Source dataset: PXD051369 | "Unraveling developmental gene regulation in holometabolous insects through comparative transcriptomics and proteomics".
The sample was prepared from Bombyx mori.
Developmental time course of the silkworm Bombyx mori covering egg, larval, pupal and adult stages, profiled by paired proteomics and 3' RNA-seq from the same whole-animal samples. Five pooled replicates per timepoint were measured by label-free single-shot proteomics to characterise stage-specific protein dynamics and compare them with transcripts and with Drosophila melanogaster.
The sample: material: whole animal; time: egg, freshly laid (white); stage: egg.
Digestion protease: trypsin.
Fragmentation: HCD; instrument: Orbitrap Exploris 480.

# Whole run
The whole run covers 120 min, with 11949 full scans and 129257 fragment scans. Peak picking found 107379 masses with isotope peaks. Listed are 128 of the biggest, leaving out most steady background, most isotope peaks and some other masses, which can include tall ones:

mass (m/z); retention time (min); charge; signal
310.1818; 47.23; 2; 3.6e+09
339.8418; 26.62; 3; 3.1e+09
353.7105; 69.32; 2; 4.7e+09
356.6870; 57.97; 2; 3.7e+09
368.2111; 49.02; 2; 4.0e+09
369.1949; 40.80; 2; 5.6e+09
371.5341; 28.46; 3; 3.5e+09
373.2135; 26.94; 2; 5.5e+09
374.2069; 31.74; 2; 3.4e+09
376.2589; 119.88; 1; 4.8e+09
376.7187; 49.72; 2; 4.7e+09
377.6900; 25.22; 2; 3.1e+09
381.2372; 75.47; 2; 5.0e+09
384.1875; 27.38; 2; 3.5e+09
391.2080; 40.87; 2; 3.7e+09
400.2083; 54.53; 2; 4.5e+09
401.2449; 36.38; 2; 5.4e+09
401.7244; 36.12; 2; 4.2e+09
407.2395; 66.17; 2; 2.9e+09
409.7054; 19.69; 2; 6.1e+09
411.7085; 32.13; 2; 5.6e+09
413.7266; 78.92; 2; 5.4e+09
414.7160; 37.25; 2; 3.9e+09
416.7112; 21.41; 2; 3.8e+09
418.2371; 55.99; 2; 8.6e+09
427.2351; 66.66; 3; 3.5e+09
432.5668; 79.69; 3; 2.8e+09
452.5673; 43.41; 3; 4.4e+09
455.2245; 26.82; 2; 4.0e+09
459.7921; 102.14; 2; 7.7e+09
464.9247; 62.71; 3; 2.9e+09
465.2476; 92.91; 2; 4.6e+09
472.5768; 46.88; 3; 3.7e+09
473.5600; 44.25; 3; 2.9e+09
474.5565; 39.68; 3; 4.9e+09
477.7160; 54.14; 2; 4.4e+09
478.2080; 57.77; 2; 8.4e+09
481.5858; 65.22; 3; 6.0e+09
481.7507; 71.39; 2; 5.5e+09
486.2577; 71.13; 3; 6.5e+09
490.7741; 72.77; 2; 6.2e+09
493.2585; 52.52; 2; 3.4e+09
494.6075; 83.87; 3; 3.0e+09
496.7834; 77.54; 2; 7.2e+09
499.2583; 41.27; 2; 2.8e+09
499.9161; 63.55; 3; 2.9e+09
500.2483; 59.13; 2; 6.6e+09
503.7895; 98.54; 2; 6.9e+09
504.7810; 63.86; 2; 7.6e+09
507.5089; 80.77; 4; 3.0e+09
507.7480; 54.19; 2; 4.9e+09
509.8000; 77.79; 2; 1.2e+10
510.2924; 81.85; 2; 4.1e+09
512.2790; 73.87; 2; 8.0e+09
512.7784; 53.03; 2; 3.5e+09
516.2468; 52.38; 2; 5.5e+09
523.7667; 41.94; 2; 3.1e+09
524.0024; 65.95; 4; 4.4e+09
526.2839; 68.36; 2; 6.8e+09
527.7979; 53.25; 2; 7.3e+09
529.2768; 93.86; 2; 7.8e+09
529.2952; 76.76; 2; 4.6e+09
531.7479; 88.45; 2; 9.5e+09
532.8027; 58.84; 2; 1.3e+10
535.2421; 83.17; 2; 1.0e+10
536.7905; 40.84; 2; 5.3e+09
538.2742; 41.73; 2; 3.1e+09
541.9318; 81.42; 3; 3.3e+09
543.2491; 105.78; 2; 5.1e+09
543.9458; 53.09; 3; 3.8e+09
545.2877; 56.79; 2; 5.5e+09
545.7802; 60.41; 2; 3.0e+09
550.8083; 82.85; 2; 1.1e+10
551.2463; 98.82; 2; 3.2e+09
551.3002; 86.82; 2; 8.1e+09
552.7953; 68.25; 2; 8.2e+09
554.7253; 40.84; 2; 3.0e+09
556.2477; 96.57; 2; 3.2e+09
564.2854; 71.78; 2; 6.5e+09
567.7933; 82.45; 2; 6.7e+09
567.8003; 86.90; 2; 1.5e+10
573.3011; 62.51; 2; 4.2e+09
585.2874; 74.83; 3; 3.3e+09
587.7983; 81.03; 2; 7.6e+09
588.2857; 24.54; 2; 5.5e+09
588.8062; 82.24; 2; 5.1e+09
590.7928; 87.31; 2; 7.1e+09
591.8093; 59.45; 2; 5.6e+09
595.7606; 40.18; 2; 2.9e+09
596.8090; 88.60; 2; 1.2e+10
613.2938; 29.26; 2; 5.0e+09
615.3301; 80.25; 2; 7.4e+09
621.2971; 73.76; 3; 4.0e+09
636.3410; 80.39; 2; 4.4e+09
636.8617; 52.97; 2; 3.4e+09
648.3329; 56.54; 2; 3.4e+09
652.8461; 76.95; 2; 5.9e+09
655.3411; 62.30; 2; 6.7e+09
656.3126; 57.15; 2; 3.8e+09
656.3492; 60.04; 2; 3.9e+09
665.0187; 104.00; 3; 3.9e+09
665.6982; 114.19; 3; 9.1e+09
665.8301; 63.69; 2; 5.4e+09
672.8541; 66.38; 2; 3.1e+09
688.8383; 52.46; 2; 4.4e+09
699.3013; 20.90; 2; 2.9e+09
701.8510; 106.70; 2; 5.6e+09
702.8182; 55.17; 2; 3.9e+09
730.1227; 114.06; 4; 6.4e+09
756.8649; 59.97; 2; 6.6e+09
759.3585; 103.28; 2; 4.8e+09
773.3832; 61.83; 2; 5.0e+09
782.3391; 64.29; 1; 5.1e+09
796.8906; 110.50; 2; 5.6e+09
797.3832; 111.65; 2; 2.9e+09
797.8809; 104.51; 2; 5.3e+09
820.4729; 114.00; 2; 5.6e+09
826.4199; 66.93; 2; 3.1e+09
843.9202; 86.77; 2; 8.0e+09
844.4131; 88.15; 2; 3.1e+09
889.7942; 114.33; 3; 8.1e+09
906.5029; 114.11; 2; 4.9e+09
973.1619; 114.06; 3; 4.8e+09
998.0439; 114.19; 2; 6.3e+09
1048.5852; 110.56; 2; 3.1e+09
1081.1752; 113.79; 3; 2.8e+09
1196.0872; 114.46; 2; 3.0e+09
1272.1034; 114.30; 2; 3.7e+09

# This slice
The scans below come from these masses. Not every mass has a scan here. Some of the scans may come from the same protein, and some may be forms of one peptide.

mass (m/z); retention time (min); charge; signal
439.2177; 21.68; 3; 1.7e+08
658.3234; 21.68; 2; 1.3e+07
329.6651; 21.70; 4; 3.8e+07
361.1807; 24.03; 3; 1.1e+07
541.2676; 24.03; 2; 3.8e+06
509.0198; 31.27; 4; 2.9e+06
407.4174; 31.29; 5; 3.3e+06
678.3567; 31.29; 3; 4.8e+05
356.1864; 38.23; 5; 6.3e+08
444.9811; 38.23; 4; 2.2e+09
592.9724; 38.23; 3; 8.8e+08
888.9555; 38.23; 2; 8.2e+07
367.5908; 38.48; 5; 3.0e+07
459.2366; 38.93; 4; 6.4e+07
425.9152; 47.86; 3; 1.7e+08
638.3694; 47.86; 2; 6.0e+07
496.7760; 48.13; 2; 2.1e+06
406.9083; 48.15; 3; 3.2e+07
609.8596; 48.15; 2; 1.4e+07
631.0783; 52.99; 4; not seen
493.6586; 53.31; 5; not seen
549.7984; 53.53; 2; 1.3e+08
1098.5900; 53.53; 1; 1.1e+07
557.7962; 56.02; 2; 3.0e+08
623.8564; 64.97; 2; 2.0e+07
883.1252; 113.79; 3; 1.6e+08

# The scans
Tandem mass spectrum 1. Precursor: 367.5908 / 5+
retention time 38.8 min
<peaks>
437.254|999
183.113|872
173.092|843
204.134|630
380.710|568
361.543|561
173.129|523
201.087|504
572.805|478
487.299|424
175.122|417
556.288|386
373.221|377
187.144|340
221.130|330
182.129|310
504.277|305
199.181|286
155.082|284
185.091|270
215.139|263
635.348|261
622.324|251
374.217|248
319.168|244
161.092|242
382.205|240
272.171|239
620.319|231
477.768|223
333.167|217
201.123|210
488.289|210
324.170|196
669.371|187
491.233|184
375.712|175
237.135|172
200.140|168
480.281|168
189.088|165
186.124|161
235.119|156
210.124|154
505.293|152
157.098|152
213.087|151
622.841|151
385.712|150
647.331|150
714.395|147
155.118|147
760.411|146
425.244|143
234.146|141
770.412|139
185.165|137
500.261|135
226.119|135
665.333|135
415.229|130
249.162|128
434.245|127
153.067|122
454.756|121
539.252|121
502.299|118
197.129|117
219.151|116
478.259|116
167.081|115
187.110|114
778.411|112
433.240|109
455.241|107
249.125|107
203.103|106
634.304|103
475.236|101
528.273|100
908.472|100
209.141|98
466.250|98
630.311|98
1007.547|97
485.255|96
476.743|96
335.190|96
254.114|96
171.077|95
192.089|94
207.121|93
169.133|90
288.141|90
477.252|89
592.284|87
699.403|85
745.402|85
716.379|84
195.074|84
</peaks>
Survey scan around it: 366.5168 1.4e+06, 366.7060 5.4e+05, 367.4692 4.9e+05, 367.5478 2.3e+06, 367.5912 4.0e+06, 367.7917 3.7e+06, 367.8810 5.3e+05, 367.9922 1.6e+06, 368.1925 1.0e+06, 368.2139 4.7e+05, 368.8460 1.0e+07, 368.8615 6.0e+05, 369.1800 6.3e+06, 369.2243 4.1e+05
Interpreted peaks:
173.092  a(2)
204.134  y(2)
201.087  b(2)
572.805  y(9)(2+)
504.277  y(8)(2+)
382.205  y(9)(3+)
480.281  y(4)
186.124  y(2)-18
714.395  y(6)
415.229  y(10)(3+)
187.110  y(2)-17
908.472  y(7)
1007.547  y(8)
716.379  y(12)(2+)
Plausible peptides:
#1 AETTSTVHVH[+57.0215]PHLYGK: 0.70
Source protein: Vitellogenin (VG, Q27309), if the peptide is right

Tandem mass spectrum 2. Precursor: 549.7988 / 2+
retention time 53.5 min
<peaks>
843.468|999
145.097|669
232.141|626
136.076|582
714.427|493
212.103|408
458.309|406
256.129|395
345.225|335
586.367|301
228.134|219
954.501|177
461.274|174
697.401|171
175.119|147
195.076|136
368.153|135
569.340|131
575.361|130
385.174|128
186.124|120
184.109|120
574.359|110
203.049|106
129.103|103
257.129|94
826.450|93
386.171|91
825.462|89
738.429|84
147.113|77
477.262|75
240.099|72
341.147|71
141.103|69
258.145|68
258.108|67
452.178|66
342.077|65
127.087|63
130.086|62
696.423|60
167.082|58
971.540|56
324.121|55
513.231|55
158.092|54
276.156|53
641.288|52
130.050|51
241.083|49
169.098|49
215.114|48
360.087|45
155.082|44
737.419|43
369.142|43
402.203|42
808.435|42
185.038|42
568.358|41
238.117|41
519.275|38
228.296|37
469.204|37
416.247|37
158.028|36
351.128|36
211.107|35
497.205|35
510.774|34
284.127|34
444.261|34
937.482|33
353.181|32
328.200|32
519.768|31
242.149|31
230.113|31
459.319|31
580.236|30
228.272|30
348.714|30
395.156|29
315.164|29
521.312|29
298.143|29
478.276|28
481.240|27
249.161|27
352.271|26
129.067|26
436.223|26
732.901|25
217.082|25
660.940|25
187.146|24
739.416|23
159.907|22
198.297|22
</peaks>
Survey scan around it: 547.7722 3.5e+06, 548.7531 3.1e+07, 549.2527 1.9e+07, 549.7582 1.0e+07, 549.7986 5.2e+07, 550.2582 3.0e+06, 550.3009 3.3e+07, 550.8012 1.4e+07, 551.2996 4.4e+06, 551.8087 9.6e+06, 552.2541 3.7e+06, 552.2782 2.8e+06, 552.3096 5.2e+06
Interpreted peaks:
843.468  y(7)
232.141  y(2)
714.427  y(6)
458.309  y(4)
256.129  b(2)
345.225  y(3)
586.367  y(5)
228.134  a(2)
954.501  y(8)-17
697.401  y(6)-17
175.119  y(1)
569.340  y(5)-17
385.174  b(3)
826.450  y(7)-17
825.462  y(7)-18
477.262  y(8)-18(2+)
240.099  internal QE-18
258.108  internal QE
513.231  b(4)
158.092  y(1)-17
641.288  b(5)
215.114  y(2)-17
238.117  b(2)-18
328.200  y(3)-17
242.149  internal QL
230.113  internal QE-28
Plausible peptides:
#1 [+26.0157]-TQEQQLIGR: 0.90
Source protein: Vitellogenin (VG, Q27309)

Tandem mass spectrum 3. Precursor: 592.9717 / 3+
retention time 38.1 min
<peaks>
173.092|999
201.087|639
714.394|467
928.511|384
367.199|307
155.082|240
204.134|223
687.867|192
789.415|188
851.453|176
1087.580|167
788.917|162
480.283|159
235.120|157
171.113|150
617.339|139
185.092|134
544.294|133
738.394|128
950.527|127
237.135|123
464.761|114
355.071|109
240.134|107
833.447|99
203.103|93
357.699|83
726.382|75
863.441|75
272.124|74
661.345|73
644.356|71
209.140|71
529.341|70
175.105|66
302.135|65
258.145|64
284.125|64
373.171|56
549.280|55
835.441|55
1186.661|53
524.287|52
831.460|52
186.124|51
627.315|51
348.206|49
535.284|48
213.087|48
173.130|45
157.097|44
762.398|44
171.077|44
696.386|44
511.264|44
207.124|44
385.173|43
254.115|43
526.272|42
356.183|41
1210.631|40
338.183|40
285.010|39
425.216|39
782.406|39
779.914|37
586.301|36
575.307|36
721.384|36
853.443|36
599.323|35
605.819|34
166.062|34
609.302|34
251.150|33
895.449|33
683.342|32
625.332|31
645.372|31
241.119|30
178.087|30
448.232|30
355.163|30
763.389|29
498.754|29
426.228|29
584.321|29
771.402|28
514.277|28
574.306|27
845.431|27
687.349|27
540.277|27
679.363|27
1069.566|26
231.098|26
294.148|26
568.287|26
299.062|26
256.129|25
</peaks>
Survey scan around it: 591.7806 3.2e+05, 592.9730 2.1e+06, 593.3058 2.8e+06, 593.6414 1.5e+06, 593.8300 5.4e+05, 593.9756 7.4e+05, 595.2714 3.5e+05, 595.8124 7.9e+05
Interpreted peaks:
173.092  a(2)
201.087  b(2)
714.394  y(6)
367.199  y(3)
204.134  y(2)
687.867  y(12)(2+)
789.415  y(14)(2+) isotope
851.453  y(7)
1087.580  y(9)
788.917  y(14)(2+)
480.283  y(4)
235.120  internal HP
617.339  y(5)
185.092  internal TT-18
544.294  y(9)(2+)
738.394  y(13)(2+)
950.527  y(8)
237.135  internal VH
203.103  internal TT
357.699  y(6)(2+)
644.356  y(11)(2+)
209.140  internal VH-28
302.135  b(3)
284.125  b(3)-18
1186.661  y(10)
186.124  y(2)-18
348.206  internal PHL
213.087  internal ET-18
511.264  internal PHLY
207.124  internal HP-28
385.173  b(4)-18
338.183  internal TVH
425.216  internal STVH
779.914  y(14)-18(2+)
853.443  y(15)(2+)
251.150  internal HL
426.228  y(7)(2+)
679.363  y(12)-17(2+)
231.098  internal ET
568.287  internal PHLYG
Plausible peptides:
#1 AETTSTVHVHPHLYGK: 0.99
Source protein: Vitellogenin (VG, Q27309)

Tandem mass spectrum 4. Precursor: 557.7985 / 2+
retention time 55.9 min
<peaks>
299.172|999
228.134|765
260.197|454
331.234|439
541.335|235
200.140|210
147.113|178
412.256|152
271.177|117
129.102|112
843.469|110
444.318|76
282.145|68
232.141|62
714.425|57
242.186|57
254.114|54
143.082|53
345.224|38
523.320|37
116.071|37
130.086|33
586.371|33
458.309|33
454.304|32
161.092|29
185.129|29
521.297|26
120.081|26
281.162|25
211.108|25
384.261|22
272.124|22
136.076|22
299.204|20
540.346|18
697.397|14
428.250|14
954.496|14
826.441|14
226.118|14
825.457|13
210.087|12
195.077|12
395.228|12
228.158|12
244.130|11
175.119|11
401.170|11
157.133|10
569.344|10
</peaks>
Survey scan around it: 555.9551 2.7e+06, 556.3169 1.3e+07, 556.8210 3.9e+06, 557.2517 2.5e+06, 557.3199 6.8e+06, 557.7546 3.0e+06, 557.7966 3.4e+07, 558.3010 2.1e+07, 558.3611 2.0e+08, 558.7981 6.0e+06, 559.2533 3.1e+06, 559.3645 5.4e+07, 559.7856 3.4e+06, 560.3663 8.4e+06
Interpreted peaks:
843.469  y(7)
232.141  y(2)
714.425  y(6)
254.114  b(2)-18
345.224  y(3)
116.071  a(1)
586.371  y(5)
458.309  y(4)
272.124  b(2)
697.397  y(6)-17
954.496  y(8)-17
826.441  y(7)-17
825.457  y(7)-18
244.130  a(2)
175.119  y(1)
401.170  b(3)
569.344  y(5)-17
Plausible peptides:
#1 [+42.0106]-TQEQQLIGR: 0.40
Source protein: Vitellogenin (VG, Q27309), if the peptide is right

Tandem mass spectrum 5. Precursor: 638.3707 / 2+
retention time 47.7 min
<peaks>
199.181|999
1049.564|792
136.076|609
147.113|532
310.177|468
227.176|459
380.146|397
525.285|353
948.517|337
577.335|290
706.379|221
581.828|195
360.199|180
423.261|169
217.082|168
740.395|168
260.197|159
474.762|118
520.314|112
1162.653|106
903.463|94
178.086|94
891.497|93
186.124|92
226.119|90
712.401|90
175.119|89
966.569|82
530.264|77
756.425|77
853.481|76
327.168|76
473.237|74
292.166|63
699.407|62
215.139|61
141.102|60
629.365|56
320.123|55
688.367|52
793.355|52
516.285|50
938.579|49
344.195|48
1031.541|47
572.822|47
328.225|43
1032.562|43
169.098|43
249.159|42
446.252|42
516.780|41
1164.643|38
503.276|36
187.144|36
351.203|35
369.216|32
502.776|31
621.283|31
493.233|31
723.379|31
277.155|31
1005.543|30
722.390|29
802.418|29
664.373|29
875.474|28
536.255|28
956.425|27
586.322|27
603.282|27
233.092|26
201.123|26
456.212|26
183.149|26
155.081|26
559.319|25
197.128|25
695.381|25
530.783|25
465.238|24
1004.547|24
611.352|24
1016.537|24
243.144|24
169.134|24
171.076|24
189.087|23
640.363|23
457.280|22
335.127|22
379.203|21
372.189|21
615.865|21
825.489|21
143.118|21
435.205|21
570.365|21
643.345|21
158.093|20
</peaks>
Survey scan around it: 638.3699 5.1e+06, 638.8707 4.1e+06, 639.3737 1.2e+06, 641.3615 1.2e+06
Interpreted peaks:
199.181  a(2)
1049.564  y(9)
136.076  Imm-Y
147.113  y(1)
310.177  y(2)
227.176  b(2)
525.285  y(9)(2+)
948.517  y(8)
577.335  y(5)
706.379  y(6)
581.828  y(10)(2+)
423.261  y(3)
474.762  y(8)(2+)
520.314  y(4)
1162.653  y(10)
891.497  y(7)
966.569  b(9)
756.425  b(7)
853.481  b(8)
473.237  internal TGK[+57.0215]E
292.166  y(2)-18
699.407  b(6)
215.139  internal LT
629.365  precursor-18(2+)
688.367  y(6)-18
516.285  y(9)-18(2+)
344.195  internal TGK[+57.0215]
572.822  y(10)-18(2+)
328.225  b(3)
249.159  internal IY-28
446.252  y(7)(2+)
187.144  internal LT-28
277.155  internal IY
155.081  internal GP
197.128  internal LT-18
243.144  internal GK[+57.0215]
457.280  internal LTGK[+57.0215]
372.189  internal GK[+57.0215]E
825.489  a(8)
570.365  b(5)
Plausible peptides:
#1 ILTGK[+57.0215]EGPIYK: 0.90
Source protein: Vitellogenin (VG, Q27309)

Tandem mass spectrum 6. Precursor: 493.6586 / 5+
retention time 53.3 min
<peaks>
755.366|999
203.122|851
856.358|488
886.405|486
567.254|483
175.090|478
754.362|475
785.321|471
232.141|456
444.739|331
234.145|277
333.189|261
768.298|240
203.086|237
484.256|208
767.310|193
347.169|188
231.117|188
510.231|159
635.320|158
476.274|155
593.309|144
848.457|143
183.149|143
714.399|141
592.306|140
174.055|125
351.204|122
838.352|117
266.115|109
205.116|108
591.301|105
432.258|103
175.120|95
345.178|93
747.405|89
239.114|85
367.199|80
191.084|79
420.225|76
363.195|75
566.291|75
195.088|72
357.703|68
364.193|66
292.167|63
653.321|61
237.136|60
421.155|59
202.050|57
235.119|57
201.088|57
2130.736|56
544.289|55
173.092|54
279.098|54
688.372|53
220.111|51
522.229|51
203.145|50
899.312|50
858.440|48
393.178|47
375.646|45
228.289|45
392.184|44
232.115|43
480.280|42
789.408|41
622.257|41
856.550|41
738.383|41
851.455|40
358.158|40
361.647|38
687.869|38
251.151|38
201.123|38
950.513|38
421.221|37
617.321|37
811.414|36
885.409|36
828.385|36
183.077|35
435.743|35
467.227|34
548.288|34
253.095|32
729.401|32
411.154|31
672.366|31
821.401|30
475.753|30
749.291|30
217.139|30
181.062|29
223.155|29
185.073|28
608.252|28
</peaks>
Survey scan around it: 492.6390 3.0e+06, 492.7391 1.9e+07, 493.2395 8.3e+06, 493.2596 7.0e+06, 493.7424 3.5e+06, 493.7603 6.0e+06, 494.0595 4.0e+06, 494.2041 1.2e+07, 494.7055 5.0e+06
Compared with scan 3, this peptide measures about 687.36 Da heavier. Recurring here: that scan's y(4), y(6), y(6)(2+), y(7), y(8), y(9)(2+), y(12)(2+) and y(13)(2+).
Interpreted peaks:
714.399  y(6)
266.115  b(3)-18
367.199  y(3)
363.195  y(9)(3+)
357.703  y(6)(2+)
544.289  y(9)(2+)
688.372  b(6)
480.280  y(4)
738.383  y(13)(2+)
851.455  y(7)
687.869  y(12)(2+)
950.513  y(8)
Plausible peptides:
#1 EGPIYKAETTSTVHVHPHLYGK: 0.90
Source protein: Vitellogenin (VG, Q27309)
Probable co-eluting peptide: VMYDLESK, 2+, precursor 492.74. Ions: b(2) 231.117, y(2) 234.145, y(4) 476.274, y(5) 591.301, y(6) 754.362, y(7) 885.409

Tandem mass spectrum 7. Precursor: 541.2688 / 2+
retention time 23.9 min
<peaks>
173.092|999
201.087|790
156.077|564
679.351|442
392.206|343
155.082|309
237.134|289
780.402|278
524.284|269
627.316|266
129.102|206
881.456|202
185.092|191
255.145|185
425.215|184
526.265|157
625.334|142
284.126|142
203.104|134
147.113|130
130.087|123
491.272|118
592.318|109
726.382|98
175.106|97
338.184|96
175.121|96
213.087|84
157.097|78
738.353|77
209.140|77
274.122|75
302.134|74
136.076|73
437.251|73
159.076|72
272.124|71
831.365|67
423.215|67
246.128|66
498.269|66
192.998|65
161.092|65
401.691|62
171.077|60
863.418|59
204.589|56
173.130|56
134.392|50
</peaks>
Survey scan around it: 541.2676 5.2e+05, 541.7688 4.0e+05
Relative to scan 3, this peptide measures about 695.37 Da lighter. Recurring here: that scan's b(2) and b(3). Shifted by that mass: scan 3's y(7) to 156.077 (y(1) here), y(9) to 392.206 (y(3) here).
Interpreted peaks:
173.092  a(2)
201.087  b(2)
156.077  y(1)
679.351  y(6)
392.206  y(3)
237.134  y(2)-18
780.402  y(7)
881.456  y(8)
185.092  internal TT-18
255.145  y(2)
425.215  internal STVH
284.126  b(3)-18
203.104  internal TT
491.272  y(4)
592.318  y(5)
338.184  internal TVH
302.134  b(3)
437.251  internal TVHV
Plausible peptides:
#1 AETTSTVHVH: 0.99
Source protein: Vitellogenin (VG, Q27309)

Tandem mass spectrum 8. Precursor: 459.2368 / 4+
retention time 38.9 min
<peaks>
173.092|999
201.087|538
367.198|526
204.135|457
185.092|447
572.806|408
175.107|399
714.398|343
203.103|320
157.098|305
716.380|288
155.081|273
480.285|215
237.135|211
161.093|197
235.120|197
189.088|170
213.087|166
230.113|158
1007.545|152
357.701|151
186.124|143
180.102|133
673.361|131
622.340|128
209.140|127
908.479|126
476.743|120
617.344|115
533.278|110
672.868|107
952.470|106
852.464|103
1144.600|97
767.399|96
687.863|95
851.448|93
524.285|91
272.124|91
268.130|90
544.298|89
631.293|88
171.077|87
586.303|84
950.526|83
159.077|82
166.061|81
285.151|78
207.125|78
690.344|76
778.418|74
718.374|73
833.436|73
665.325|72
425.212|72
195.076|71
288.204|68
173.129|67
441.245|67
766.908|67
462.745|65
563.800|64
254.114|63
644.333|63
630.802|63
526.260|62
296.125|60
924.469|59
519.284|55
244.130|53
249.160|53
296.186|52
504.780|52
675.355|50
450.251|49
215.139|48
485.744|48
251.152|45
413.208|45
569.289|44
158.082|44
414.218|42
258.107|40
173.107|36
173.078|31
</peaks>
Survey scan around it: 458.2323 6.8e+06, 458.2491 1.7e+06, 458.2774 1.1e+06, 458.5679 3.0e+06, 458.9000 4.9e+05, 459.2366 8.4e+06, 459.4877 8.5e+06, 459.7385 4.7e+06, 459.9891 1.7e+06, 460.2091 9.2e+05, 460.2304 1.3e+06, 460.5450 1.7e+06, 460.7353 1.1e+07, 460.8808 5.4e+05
Against scan 3, this peptide measures about 57.02 Da heavier. Recurring here: that scan's b(2), y(2), y(3), y(4), y(5), y(6) and y(6)(2+). Moved by the same mass, divided by the ion's charge: scan 3's y(7) to 908.479, y(8) to 1007.545, y(9) to 1144.600, y(9)(2+) to 572.806, y(11)(2+) to 672.868.
Interpreted peaks:
173.092  a(2)
201.087  b(2)
367.198  y(3)
204.135  y(2)
185.092  internal TT-18
572.806  y(9)(2+)
175.107  internal TT-28
714.398  y(6)
203.103  internal TT
716.380  y(12)(2+)
480.285  y(4)
237.135  internal VH
161.093  internal TS-28
235.120  internal PH
189.088  internal TS
1007.545  y(8)
357.701  y(6)(2+)
186.124  y(2)-18
622.340  y(10)(2+)
209.140  internal VH-28
908.479  y(7)
617.344  y(5)
672.868  y(11)(2+)
1144.600  y(9)
171.077  internal TS-18
207.125  internal PH-28
690.344  b(7)
766.908  y(13)(2+)
251.152  internal HL
414.218  internal HLY
Plausible peptides:
#1 AETTSTVHVH[+57.0215]PHLYGK: 0.65
#2 AETTSTVH[+57.0215]VHPHLYGK: 0.10
Source protein: Vitellogenin (VG, Q27309), if the peptide is right

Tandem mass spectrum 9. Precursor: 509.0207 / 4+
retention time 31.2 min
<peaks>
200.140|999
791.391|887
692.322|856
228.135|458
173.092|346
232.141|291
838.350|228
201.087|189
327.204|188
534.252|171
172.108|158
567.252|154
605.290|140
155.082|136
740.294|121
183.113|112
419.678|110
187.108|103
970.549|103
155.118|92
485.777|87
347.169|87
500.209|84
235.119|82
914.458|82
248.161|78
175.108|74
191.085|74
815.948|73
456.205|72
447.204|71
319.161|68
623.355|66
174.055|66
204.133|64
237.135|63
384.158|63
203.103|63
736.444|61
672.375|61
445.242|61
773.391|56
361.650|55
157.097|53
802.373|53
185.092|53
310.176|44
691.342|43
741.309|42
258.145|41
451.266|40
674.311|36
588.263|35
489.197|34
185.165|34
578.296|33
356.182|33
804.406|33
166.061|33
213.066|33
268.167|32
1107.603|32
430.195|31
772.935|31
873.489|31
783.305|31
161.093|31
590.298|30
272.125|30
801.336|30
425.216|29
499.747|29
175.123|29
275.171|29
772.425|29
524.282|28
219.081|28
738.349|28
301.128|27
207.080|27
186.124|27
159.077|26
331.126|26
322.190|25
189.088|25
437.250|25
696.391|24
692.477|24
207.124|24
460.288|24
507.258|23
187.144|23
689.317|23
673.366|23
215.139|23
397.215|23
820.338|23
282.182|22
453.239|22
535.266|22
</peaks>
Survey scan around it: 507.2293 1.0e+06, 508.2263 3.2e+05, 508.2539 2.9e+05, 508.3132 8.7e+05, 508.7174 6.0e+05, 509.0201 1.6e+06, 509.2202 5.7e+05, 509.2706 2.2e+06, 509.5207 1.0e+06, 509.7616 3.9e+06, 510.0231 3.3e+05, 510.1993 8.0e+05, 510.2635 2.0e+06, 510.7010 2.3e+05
Relative to scan 3, the neutral mass is about 256.16 Da heavier. Shared peaks include scan 3's b(2). Shifted by that mass: scan 3's y(2) to 460.288 (y(4) here), y(3) to 623.355 (y(5) here), y(4) to 736.444 (y(6) here), y(5) to 873.489 (y(7) here), y(6) to 970.549 (y(8) here).
Interpreted peaks:
173.092  a(2)
201.087  b(2)
970.549  y(8)
485.777  y(8)(2+)
815.948  y(14)(2+)
623.355  y(5)
736.444  y(6)
672.375  y(11)(2+)
258.145  y(2)-17
1107.603  y(9)
873.489  y(7)
275.171  y(2)
772.425  y(13)(2+)
437.250  y(7)(2+)
460.288  y(4)
Plausible peptides:
#1 AETTSTVHVHPHLYGKQK: 0.90
Source protein: Vitellogenin (VG, Q27309)

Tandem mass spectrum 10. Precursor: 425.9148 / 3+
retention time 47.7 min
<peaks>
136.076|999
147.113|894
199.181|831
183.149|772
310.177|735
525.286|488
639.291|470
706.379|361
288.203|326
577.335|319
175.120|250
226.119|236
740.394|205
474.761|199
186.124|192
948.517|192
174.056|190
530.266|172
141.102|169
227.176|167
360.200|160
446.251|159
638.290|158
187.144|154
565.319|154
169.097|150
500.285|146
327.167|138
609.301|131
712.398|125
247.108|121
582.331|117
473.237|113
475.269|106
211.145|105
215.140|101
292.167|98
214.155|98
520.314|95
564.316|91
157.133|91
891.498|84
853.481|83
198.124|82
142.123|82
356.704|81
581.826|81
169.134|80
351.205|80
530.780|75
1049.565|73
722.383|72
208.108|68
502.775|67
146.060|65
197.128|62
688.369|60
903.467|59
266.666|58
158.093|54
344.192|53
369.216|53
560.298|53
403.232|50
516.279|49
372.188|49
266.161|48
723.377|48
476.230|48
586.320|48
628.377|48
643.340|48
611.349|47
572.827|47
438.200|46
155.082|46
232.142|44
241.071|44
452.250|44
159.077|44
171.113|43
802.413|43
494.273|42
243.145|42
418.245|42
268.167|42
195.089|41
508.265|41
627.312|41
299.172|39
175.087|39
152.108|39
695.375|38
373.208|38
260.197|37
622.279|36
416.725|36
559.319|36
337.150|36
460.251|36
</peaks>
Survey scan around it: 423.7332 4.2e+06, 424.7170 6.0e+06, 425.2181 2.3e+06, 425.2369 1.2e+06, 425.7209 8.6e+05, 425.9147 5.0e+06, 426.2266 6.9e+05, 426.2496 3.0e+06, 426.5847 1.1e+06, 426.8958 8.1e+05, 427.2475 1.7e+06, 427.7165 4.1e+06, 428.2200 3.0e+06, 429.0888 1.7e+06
The same neutral mass as scan 5, at another charge and at about the same time. The peaks in common include that scan's y(6), y(7), y(7)(2+), y(8), y(8)(2+), y(9), y(9)(2+) and y(10)(2+).
Interpreted peaks:
136.076  Imm-Y
147.113  y(1)
199.181  a(2)
183.149  internal PI-28
310.177  y(2)
525.286  y(9)(2+)
706.379  y(6)
577.335  y(5)
474.761  y(8)(2+)
948.517  y(8)
227.176  b(2)
446.251  y(7)(2+)
187.144  internal LT-28
565.319  b(10)(2+)
473.237  internal TGK[+57.0215]E
475.269  b(9)-17(2+)
211.145  internal PI
215.140  internal LT
292.167  y(2)-18
520.314  y(4)
891.498  y(7)
853.481  b(8)
581.826  y(10)(2+)
1049.565  y(9)
197.128  internal LT-18
688.369  y(6)-18
344.192  internal TGK[+57.0215]
516.279  y(9)-18(2+)
372.188  internal GK[+57.0215]E
572.827  y(10)-18(2+)
155.082  internal GP
159.077  internal TG
243.145  internal GK[+57.0215]
268.167  internal GPI
Plausible peptides:
#1 ILTGK[+57.0215]EGPIYK: 0.90
Source protein: Vitellogenin (VG, Q27309)

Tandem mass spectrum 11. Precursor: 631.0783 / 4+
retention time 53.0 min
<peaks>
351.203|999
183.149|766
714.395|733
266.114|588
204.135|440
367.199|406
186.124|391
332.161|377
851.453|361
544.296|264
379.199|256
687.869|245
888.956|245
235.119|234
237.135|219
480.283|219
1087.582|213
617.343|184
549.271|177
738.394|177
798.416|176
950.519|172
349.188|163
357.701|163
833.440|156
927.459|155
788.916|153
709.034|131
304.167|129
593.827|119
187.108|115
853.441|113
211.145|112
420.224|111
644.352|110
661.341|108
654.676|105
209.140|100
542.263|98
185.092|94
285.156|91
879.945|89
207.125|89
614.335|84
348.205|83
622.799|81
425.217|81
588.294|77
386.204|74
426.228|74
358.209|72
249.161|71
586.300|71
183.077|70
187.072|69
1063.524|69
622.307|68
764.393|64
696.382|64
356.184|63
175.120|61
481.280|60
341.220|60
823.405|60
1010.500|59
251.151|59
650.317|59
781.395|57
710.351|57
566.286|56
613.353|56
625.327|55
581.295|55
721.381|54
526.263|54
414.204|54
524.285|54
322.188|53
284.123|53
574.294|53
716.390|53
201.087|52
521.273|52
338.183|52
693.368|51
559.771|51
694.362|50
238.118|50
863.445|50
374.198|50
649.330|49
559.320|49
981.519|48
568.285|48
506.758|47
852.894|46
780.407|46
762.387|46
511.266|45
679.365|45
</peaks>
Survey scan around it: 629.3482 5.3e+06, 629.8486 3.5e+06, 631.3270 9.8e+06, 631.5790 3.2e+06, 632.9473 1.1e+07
Relative to scan 6, this peptide measures about 57.03 Da heavier. The peaks in common include scan 6's y(4), y(6), y(6)(2+), y(7), y(8), y(9)(2+), y(12)(2+) and y(13)(2+).
Interpreted peaks:
183.149  internal PI-28
714.395  y(6)
266.114  b(3)-18
204.135  y(2)
367.199  y(3)
186.124  y(2)-18
851.453  y(7)
544.296  y(9)(2+)
379.199  b(4)-18
687.869  y(12)(2+)
888.956  y(16)(2+)
235.119  internal HP
237.135  internal VH
480.283  y(4)
1087.582  y(9)
617.343  y(5)
549.271  internal YK[+57.0215]AE
738.394  y(13)(2+)
798.416  b(7)-18
950.519  y(8)
349.188  y(6)-17(2+)
357.701  y(6)(2+)
927.459  b(8)-18
788.916  y(14)(2+)
709.034  y(18)(3+)
593.827  y(10)(2+)
187.108  y(2)-17
853.441  y(15)(2+)
211.145  internal PI
420.224  internal YK[+57.0215]A
644.352  y(11)(2+)
654.676  y(17)(3+)
209.140  internal VH-28
542.263  b(5)-18
879.945  y(16)-18(2+)
207.125  internal HP-28
348.205  internal PHL
425.217  internal STVH
386.204  internal K[+57.0215]AE
426.228  y(7)(2+)
183.077  internal AE-18
187.072  b(2)
251.151  internal HL
284.123  b(3)
201.087  internal AE
338.183  internal TVH
374.198  internal HVH
981.519  y(17)(2+)
568.285  internal PHLYG
780.407  y(14)-17(2+)
511.266  internal PHLY
Plausible peptides:
#1 EGPIYK[+57.0215]AETTSTVHVHPHLYGK: 0.90
Source protein: Vitellogenin (VG, Q27309)

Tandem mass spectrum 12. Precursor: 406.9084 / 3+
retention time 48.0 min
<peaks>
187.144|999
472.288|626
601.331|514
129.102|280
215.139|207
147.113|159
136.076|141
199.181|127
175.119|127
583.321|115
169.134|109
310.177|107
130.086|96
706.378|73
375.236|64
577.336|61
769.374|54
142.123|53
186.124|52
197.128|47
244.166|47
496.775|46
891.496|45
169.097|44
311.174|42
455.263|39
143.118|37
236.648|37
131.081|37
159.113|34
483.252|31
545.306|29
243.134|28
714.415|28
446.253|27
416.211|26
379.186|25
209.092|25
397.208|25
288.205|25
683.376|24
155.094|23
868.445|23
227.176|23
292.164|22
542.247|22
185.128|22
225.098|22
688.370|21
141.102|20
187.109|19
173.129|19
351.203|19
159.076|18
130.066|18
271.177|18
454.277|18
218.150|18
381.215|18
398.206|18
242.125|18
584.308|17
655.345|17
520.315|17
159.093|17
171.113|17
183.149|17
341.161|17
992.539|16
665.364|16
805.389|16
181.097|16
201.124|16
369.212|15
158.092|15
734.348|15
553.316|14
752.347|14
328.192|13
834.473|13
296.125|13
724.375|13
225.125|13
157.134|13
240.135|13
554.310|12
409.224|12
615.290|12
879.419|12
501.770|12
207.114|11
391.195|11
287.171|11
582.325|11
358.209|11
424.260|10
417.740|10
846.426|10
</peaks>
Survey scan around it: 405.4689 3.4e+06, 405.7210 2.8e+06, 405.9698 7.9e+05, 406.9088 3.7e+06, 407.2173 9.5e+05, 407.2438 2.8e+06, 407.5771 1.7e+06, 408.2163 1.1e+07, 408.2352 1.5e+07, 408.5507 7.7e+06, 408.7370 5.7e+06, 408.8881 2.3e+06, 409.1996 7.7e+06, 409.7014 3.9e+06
Against scan 10, this peptide measures about 57.02 Da lighter. Recurring here: that scan's b(2), y(1), y(2), y(4), y(5) and y(6). Shifted by that mass, divided by the ion's charge: scan 10's y(7) to 834.473, y(7)(2+) to 417.740, y(8) to 891.496, y(8)(2+) to 446.253, y(9) to 992.539.
Interpreted peaks:
129.102  y(1)-18
147.113  y(1)
136.076  Imm-Y
199.181  a(2)
310.177  y(2)
130.086  y(1)-17
706.378  y(6)
577.336  y(5)
496.775  y(9)(2+)
891.496  y(8)
446.253  y(8)(2+)
227.176  b(2)
292.164  y(2)-18
688.370  y(6)-18
520.315  y(4)
992.539  y(9)
369.212  y(10)(3+)
553.316  y(10)(2+)
834.473  y(7)
409.224  y(7)-17(2+)
417.740  y(7)(2+)
Plausible peptides:
#1 ILTGKEGPIYK: 0.99
Source protein: Vitellogenin (VG, Q27309)

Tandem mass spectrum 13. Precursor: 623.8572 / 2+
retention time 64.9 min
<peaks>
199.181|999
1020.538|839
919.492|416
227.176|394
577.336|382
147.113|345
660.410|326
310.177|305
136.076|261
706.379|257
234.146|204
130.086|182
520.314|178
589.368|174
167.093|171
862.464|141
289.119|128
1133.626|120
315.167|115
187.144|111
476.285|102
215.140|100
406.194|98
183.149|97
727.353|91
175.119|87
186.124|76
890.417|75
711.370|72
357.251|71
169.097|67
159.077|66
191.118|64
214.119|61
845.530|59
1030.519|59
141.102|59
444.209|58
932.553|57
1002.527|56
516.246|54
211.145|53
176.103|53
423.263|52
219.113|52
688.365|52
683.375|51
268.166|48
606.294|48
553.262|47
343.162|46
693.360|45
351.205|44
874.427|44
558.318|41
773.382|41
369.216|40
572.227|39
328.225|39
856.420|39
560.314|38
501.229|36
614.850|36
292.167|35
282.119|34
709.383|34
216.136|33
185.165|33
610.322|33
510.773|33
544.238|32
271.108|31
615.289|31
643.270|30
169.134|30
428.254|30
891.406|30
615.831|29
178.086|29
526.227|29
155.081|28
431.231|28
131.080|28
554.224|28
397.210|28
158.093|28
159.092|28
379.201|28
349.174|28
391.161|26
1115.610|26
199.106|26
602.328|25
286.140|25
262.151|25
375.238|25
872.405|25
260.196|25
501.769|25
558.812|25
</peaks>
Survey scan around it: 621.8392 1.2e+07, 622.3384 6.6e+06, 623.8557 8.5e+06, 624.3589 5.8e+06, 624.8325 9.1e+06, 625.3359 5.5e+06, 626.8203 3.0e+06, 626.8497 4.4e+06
Relative to scan 12, this peptide measures about 28.00 Da heavier. Shared peaks include that scan's b(2), y(1), y(2), y(4), y(5) and y(6). Shifted by that mass, divided by the ion's charge: scan 12's y(7) to 862.464, y(8) to 919.492, y(9) to 1020.538, y(9)(2+) to 510.773.
Interpreted peaks:
199.181  a(2)
1020.538  y(9)
919.492  y(8)
227.176  b(2)
577.336  y(5)
147.113  y(1)
310.177  y(2)
136.076  Imm-Y
706.379  y(6)
130.086  y(1)-17
520.314  y(4)
862.464  y(7)
1133.626  y(10)
315.167  internal TGK[+27.9949]
187.144  internal LT-28
215.140  internal LT
183.149  internal PI-28
186.124  internal GK[+27.9949]-28
159.077  internal TG
214.119  internal GK[+27.9949]
444.209  internal TGK[+27.9949]E
1002.527  y(9)-18
211.145  internal PI
423.263  y(3)
688.365  y(6)-18
268.166  internal GPI
343.162  internal GK[+27.9949]E
328.225  b(3)
560.314  y(5)-17
614.850  precursor-18(2+)
292.167  y(2)-18
709.383  b(7)-18
510.773  y(9)(2+)
428.254  internal LTGK[+27.9949]
155.081  internal GP
431.231  internal GPIY
131.080  internal TG-28
397.210  internal EGPI
1115.610  y(10)-18
286.140  internal K[+27.9949]E
501.769  y(9)-18(2+)
Plausible peptides:
#1 ILTGK[+27.9949]EGPIYK: 0.90
Source protein: Vitellogenin (VG, Q27309)

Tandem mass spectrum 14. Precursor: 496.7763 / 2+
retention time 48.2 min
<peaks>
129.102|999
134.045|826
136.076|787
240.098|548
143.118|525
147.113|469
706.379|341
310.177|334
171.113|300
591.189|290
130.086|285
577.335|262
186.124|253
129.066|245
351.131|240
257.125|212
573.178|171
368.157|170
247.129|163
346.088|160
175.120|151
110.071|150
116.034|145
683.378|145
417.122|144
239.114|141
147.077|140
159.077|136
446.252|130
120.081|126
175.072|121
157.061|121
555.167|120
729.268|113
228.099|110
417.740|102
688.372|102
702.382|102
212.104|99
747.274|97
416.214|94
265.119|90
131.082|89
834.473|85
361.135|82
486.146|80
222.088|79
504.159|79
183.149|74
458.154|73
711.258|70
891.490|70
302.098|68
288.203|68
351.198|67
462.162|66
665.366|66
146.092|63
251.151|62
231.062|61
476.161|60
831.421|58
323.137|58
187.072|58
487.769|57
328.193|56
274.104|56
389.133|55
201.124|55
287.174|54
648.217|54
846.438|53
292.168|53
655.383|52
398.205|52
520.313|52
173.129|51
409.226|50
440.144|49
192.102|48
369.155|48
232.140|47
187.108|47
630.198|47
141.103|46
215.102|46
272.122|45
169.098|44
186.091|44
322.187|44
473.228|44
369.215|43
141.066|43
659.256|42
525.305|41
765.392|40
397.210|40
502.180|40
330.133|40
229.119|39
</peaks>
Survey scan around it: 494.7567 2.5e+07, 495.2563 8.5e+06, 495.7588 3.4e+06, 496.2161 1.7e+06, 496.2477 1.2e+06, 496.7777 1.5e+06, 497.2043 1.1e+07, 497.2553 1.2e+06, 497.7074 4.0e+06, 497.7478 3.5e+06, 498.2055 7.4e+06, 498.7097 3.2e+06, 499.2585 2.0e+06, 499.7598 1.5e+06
Relative to scan 12, this peptide measures about 226.17 Da lighter. The two peak together, so the shorter may have broken off the longer in the ion source. The peaks in common include scan 12's y(2), y(4), y(5), y(6), y(7), y(7)(2+), y(8) and y(8)(2+).
Interpreted peaks:
129.102  y(1)-18
136.076  Imm-Y
147.113  y(1)
706.379  y(6)
310.177  y(2)
130.086  y(1)-17
577.335  y(5)
683.378  b(7)
159.077  b(2)
446.252  y(8)(2+)
417.740  y(7)(2+)
688.372  y(6)-18
416.214  b(4)
131.082  a(2)
834.473  y(7)
891.490  y(8)
665.366  b(7)-18
487.769  precursor-18(2+)
287.174  b(3)
846.438  b(8)
292.168  y(2)-18
655.383  a(7)
398.205  b(4)-18
520.313  y(4)
409.226  y(7)-17(2+)
141.066  b(2)-18
397.210  internal EGPI
Plausible peptides:
#1 TGKEGPIYK: 0.99
Source protein: Vitellogenin (VG, Q27309)

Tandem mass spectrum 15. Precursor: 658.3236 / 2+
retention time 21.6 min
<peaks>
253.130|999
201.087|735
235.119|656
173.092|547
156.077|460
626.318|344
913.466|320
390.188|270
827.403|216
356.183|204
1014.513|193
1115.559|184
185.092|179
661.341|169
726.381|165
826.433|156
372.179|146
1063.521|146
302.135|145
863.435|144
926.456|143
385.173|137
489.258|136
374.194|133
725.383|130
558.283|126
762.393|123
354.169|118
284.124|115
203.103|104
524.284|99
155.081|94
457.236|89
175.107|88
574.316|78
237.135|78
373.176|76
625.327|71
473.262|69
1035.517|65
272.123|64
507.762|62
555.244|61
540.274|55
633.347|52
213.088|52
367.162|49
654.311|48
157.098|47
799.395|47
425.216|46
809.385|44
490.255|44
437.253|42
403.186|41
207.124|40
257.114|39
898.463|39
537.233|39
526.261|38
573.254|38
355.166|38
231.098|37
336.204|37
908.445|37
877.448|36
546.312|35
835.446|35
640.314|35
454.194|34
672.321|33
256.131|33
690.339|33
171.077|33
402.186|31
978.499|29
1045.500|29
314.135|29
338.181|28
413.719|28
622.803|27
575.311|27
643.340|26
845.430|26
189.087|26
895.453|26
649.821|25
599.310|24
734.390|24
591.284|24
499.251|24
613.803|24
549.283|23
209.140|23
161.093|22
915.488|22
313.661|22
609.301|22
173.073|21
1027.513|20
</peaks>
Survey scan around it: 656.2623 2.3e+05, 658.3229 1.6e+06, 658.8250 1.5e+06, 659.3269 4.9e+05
Relative to scan 7, this peptide measures about 234.11 Da heavier. Shared peaks include scan 7's b(2), b(3) and y(1). Moved by the same mass: scan 7's y(2) to 489.258 (y(4) here), y(3) to 626.318 (y(5) here), y(4) to 725.383 (y(6) here), y(5) to 826.433 (y(7) here), y(6) to 913.466 (y(8) here).
Interpreted peaks:
253.130  y(2)
201.087  b(2)
235.119  y(2)-18
173.092  a(2)
156.077  y(1)
626.318  y(5)
913.466  y(8)
390.188  y(3)
1014.513  y(9)
1115.559  y(10)
185.092  internal TT-18
826.433  y(7)
372.179  y(3)-18
1063.521  b(10)
302.135  b(3)
926.456  b(9)
385.173  b(4)-18
489.258  y(4)
374.194  internal HVH
725.383  y(6)
558.283  y(10)(2+)
284.124  b(3)-18
203.103  internal TT
457.236  y(8)(2+)
175.107  internal TT-28
237.135  internal VH
473.262  internal VHVH
1035.517  a(10)
507.762  y(9)(2+)
213.088  internal ET-18
425.216  internal STVH
809.385  b(8)-18
437.253  internal TVHV
403.186  b(4)
898.463  a(9)
573.254  b(6)-18
231.098  internal ET
336.204  internal VHV
908.445  b(9)-18
672.321  b(7)-18
690.339  b(7)
171.077  internal TS-18
1045.500  b(10)-18
338.181  internal TVH
413.719  y(7)(2+)
622.803  y(11)(2+)
189.087  internal TS
895.453  y(8)-18
613.803  y(11)-18(2+)
549.283  y(10)-18(2+)
209.140  internal VH-28
161.093  internal TS-28
Plausible peptides:
#1 AETTSTVHVHPH: 0.99
Source protein: Vitellogenin (VG, Q27309)

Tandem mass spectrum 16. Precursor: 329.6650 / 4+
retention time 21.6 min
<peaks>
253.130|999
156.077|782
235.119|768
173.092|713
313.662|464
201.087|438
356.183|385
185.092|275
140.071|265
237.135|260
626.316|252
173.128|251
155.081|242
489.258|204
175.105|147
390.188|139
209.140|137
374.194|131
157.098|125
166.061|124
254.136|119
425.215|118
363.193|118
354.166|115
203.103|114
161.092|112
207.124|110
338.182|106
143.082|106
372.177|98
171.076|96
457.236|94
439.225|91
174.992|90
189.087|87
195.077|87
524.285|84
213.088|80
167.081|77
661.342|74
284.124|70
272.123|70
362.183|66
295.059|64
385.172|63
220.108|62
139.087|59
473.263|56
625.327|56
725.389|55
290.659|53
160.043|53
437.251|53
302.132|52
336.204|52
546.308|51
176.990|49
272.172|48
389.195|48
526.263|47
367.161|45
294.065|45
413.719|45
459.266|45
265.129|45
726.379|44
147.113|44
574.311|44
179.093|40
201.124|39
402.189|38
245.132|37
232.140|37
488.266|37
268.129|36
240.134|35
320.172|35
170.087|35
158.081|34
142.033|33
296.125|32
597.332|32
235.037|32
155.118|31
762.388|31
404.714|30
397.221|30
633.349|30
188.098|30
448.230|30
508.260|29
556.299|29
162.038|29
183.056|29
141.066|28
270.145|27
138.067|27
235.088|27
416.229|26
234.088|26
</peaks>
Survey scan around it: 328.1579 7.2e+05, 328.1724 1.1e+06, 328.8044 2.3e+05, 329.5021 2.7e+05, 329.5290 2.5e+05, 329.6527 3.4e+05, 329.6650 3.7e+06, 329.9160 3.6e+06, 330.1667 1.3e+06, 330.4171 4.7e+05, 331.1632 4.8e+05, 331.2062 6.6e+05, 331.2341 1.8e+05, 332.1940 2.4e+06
Same neutral mass as scan 15, in a different charge state and at about the same time. The peaks in common include scan 15's y(1), y(2), y(3), y(4), y(5), y(6), y(7)(2+) and y(8)(2+).
Interpreted peaks:
253.130  y(2)
156.077  y(1)
235.119  y(2)-18
173.092  a(2)
313.662  y(5)(2+)
201.087  b(2)
626.316  y(5)
489.258  y(4)
390.188  y(3)
374.194  internal HVH
425.215  internal STVH
363.193  y(6)(2+)
338.182  internal TVH
372.177  y(3)-18
457.236  y(8)(2+)
284.124  b(3)-18
385.172  b(4)-18
473.263  internal VHVH
725.389  y(6)
437.251  internal TVHV
302.132  b(3)
336.204  internal VHV
413.719  y(7)(2+)
245.132  y(4)(2+)
320.172  internal TVH-18
404.714  y(7)-18(2+)
448.230  y(8)-18(2+)
138.067  y(1)-18
Plausible peptides:
#1 AETTSTVHVHPH: 0.99
Source protein: Vitellogenin (VG, Q27309)

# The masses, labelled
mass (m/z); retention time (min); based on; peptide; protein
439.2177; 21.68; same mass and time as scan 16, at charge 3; AETTSTVHVHPH; VG
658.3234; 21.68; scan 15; AETTSTVHVHPH; VG
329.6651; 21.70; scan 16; AETTSTVHVHPH; VG
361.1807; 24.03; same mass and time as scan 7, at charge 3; AETTSTVHVH; VG
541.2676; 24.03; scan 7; AETTSTVHVH; VG
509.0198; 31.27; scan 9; AETTSTVHVHPHLYGKQK; VG
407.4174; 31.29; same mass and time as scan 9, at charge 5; AETTSTVHVHPHLYGKQK; VG
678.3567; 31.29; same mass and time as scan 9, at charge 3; AETTSTVHVHPHLYGKQK; VG
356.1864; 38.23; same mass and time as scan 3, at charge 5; AETTSTVHVHPHLYGK; VG
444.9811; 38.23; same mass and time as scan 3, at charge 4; AETTSTVHVHPHLYGK; VG
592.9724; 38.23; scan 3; AETTSTVHVHPHLYGK; VG
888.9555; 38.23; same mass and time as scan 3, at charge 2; AETTSTVHVHPHLYGK; VG
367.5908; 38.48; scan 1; AETTSTVHVH[+57.0215]PHLYGK (uncertain); VG, if the peptide is right
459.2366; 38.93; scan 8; AETTSTVHVH[+57.0215]PHLYGK (uncertain); VG, if the peptide is right
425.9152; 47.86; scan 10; ILTGK[+57.0215]EGPIYK; VG
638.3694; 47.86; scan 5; ILTGK[+57.0215]EGPIYK; VG
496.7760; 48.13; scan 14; TGKEGPIYK; VG
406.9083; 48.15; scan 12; ILTGKEGPIYK; VG
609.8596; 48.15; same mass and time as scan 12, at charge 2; ILTGKEGPIYK; VG
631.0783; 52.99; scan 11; EGPIYK[+57.0215]AETTSTVHVHPHLYGK; VG
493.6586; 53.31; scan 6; EGPIYKAETTSTVHVHPHLYGK; VG
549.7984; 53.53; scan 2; [+26.0157]-TQEQQLIGR; VG
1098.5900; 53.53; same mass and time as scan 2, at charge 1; [+26.0157]-TQEQQLIGR; VG
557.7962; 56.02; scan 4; [+42.0106]-TQEQQLIGR (only a guess); VG, if the peptide is right
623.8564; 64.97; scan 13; ILTGK[+27.9949]EGPIYK; VG
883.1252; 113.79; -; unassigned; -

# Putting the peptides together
- Scans 2, 3, 5, 6, 7, 9, 10, 11, 12, 13, 14, 15 and 16: 8 peptides of Vitellogenin (VG, Q27309). These scans cover residues 245-253 and 259-287 of its 1782 residues. Scans 1, 4 and 8 may belong here too.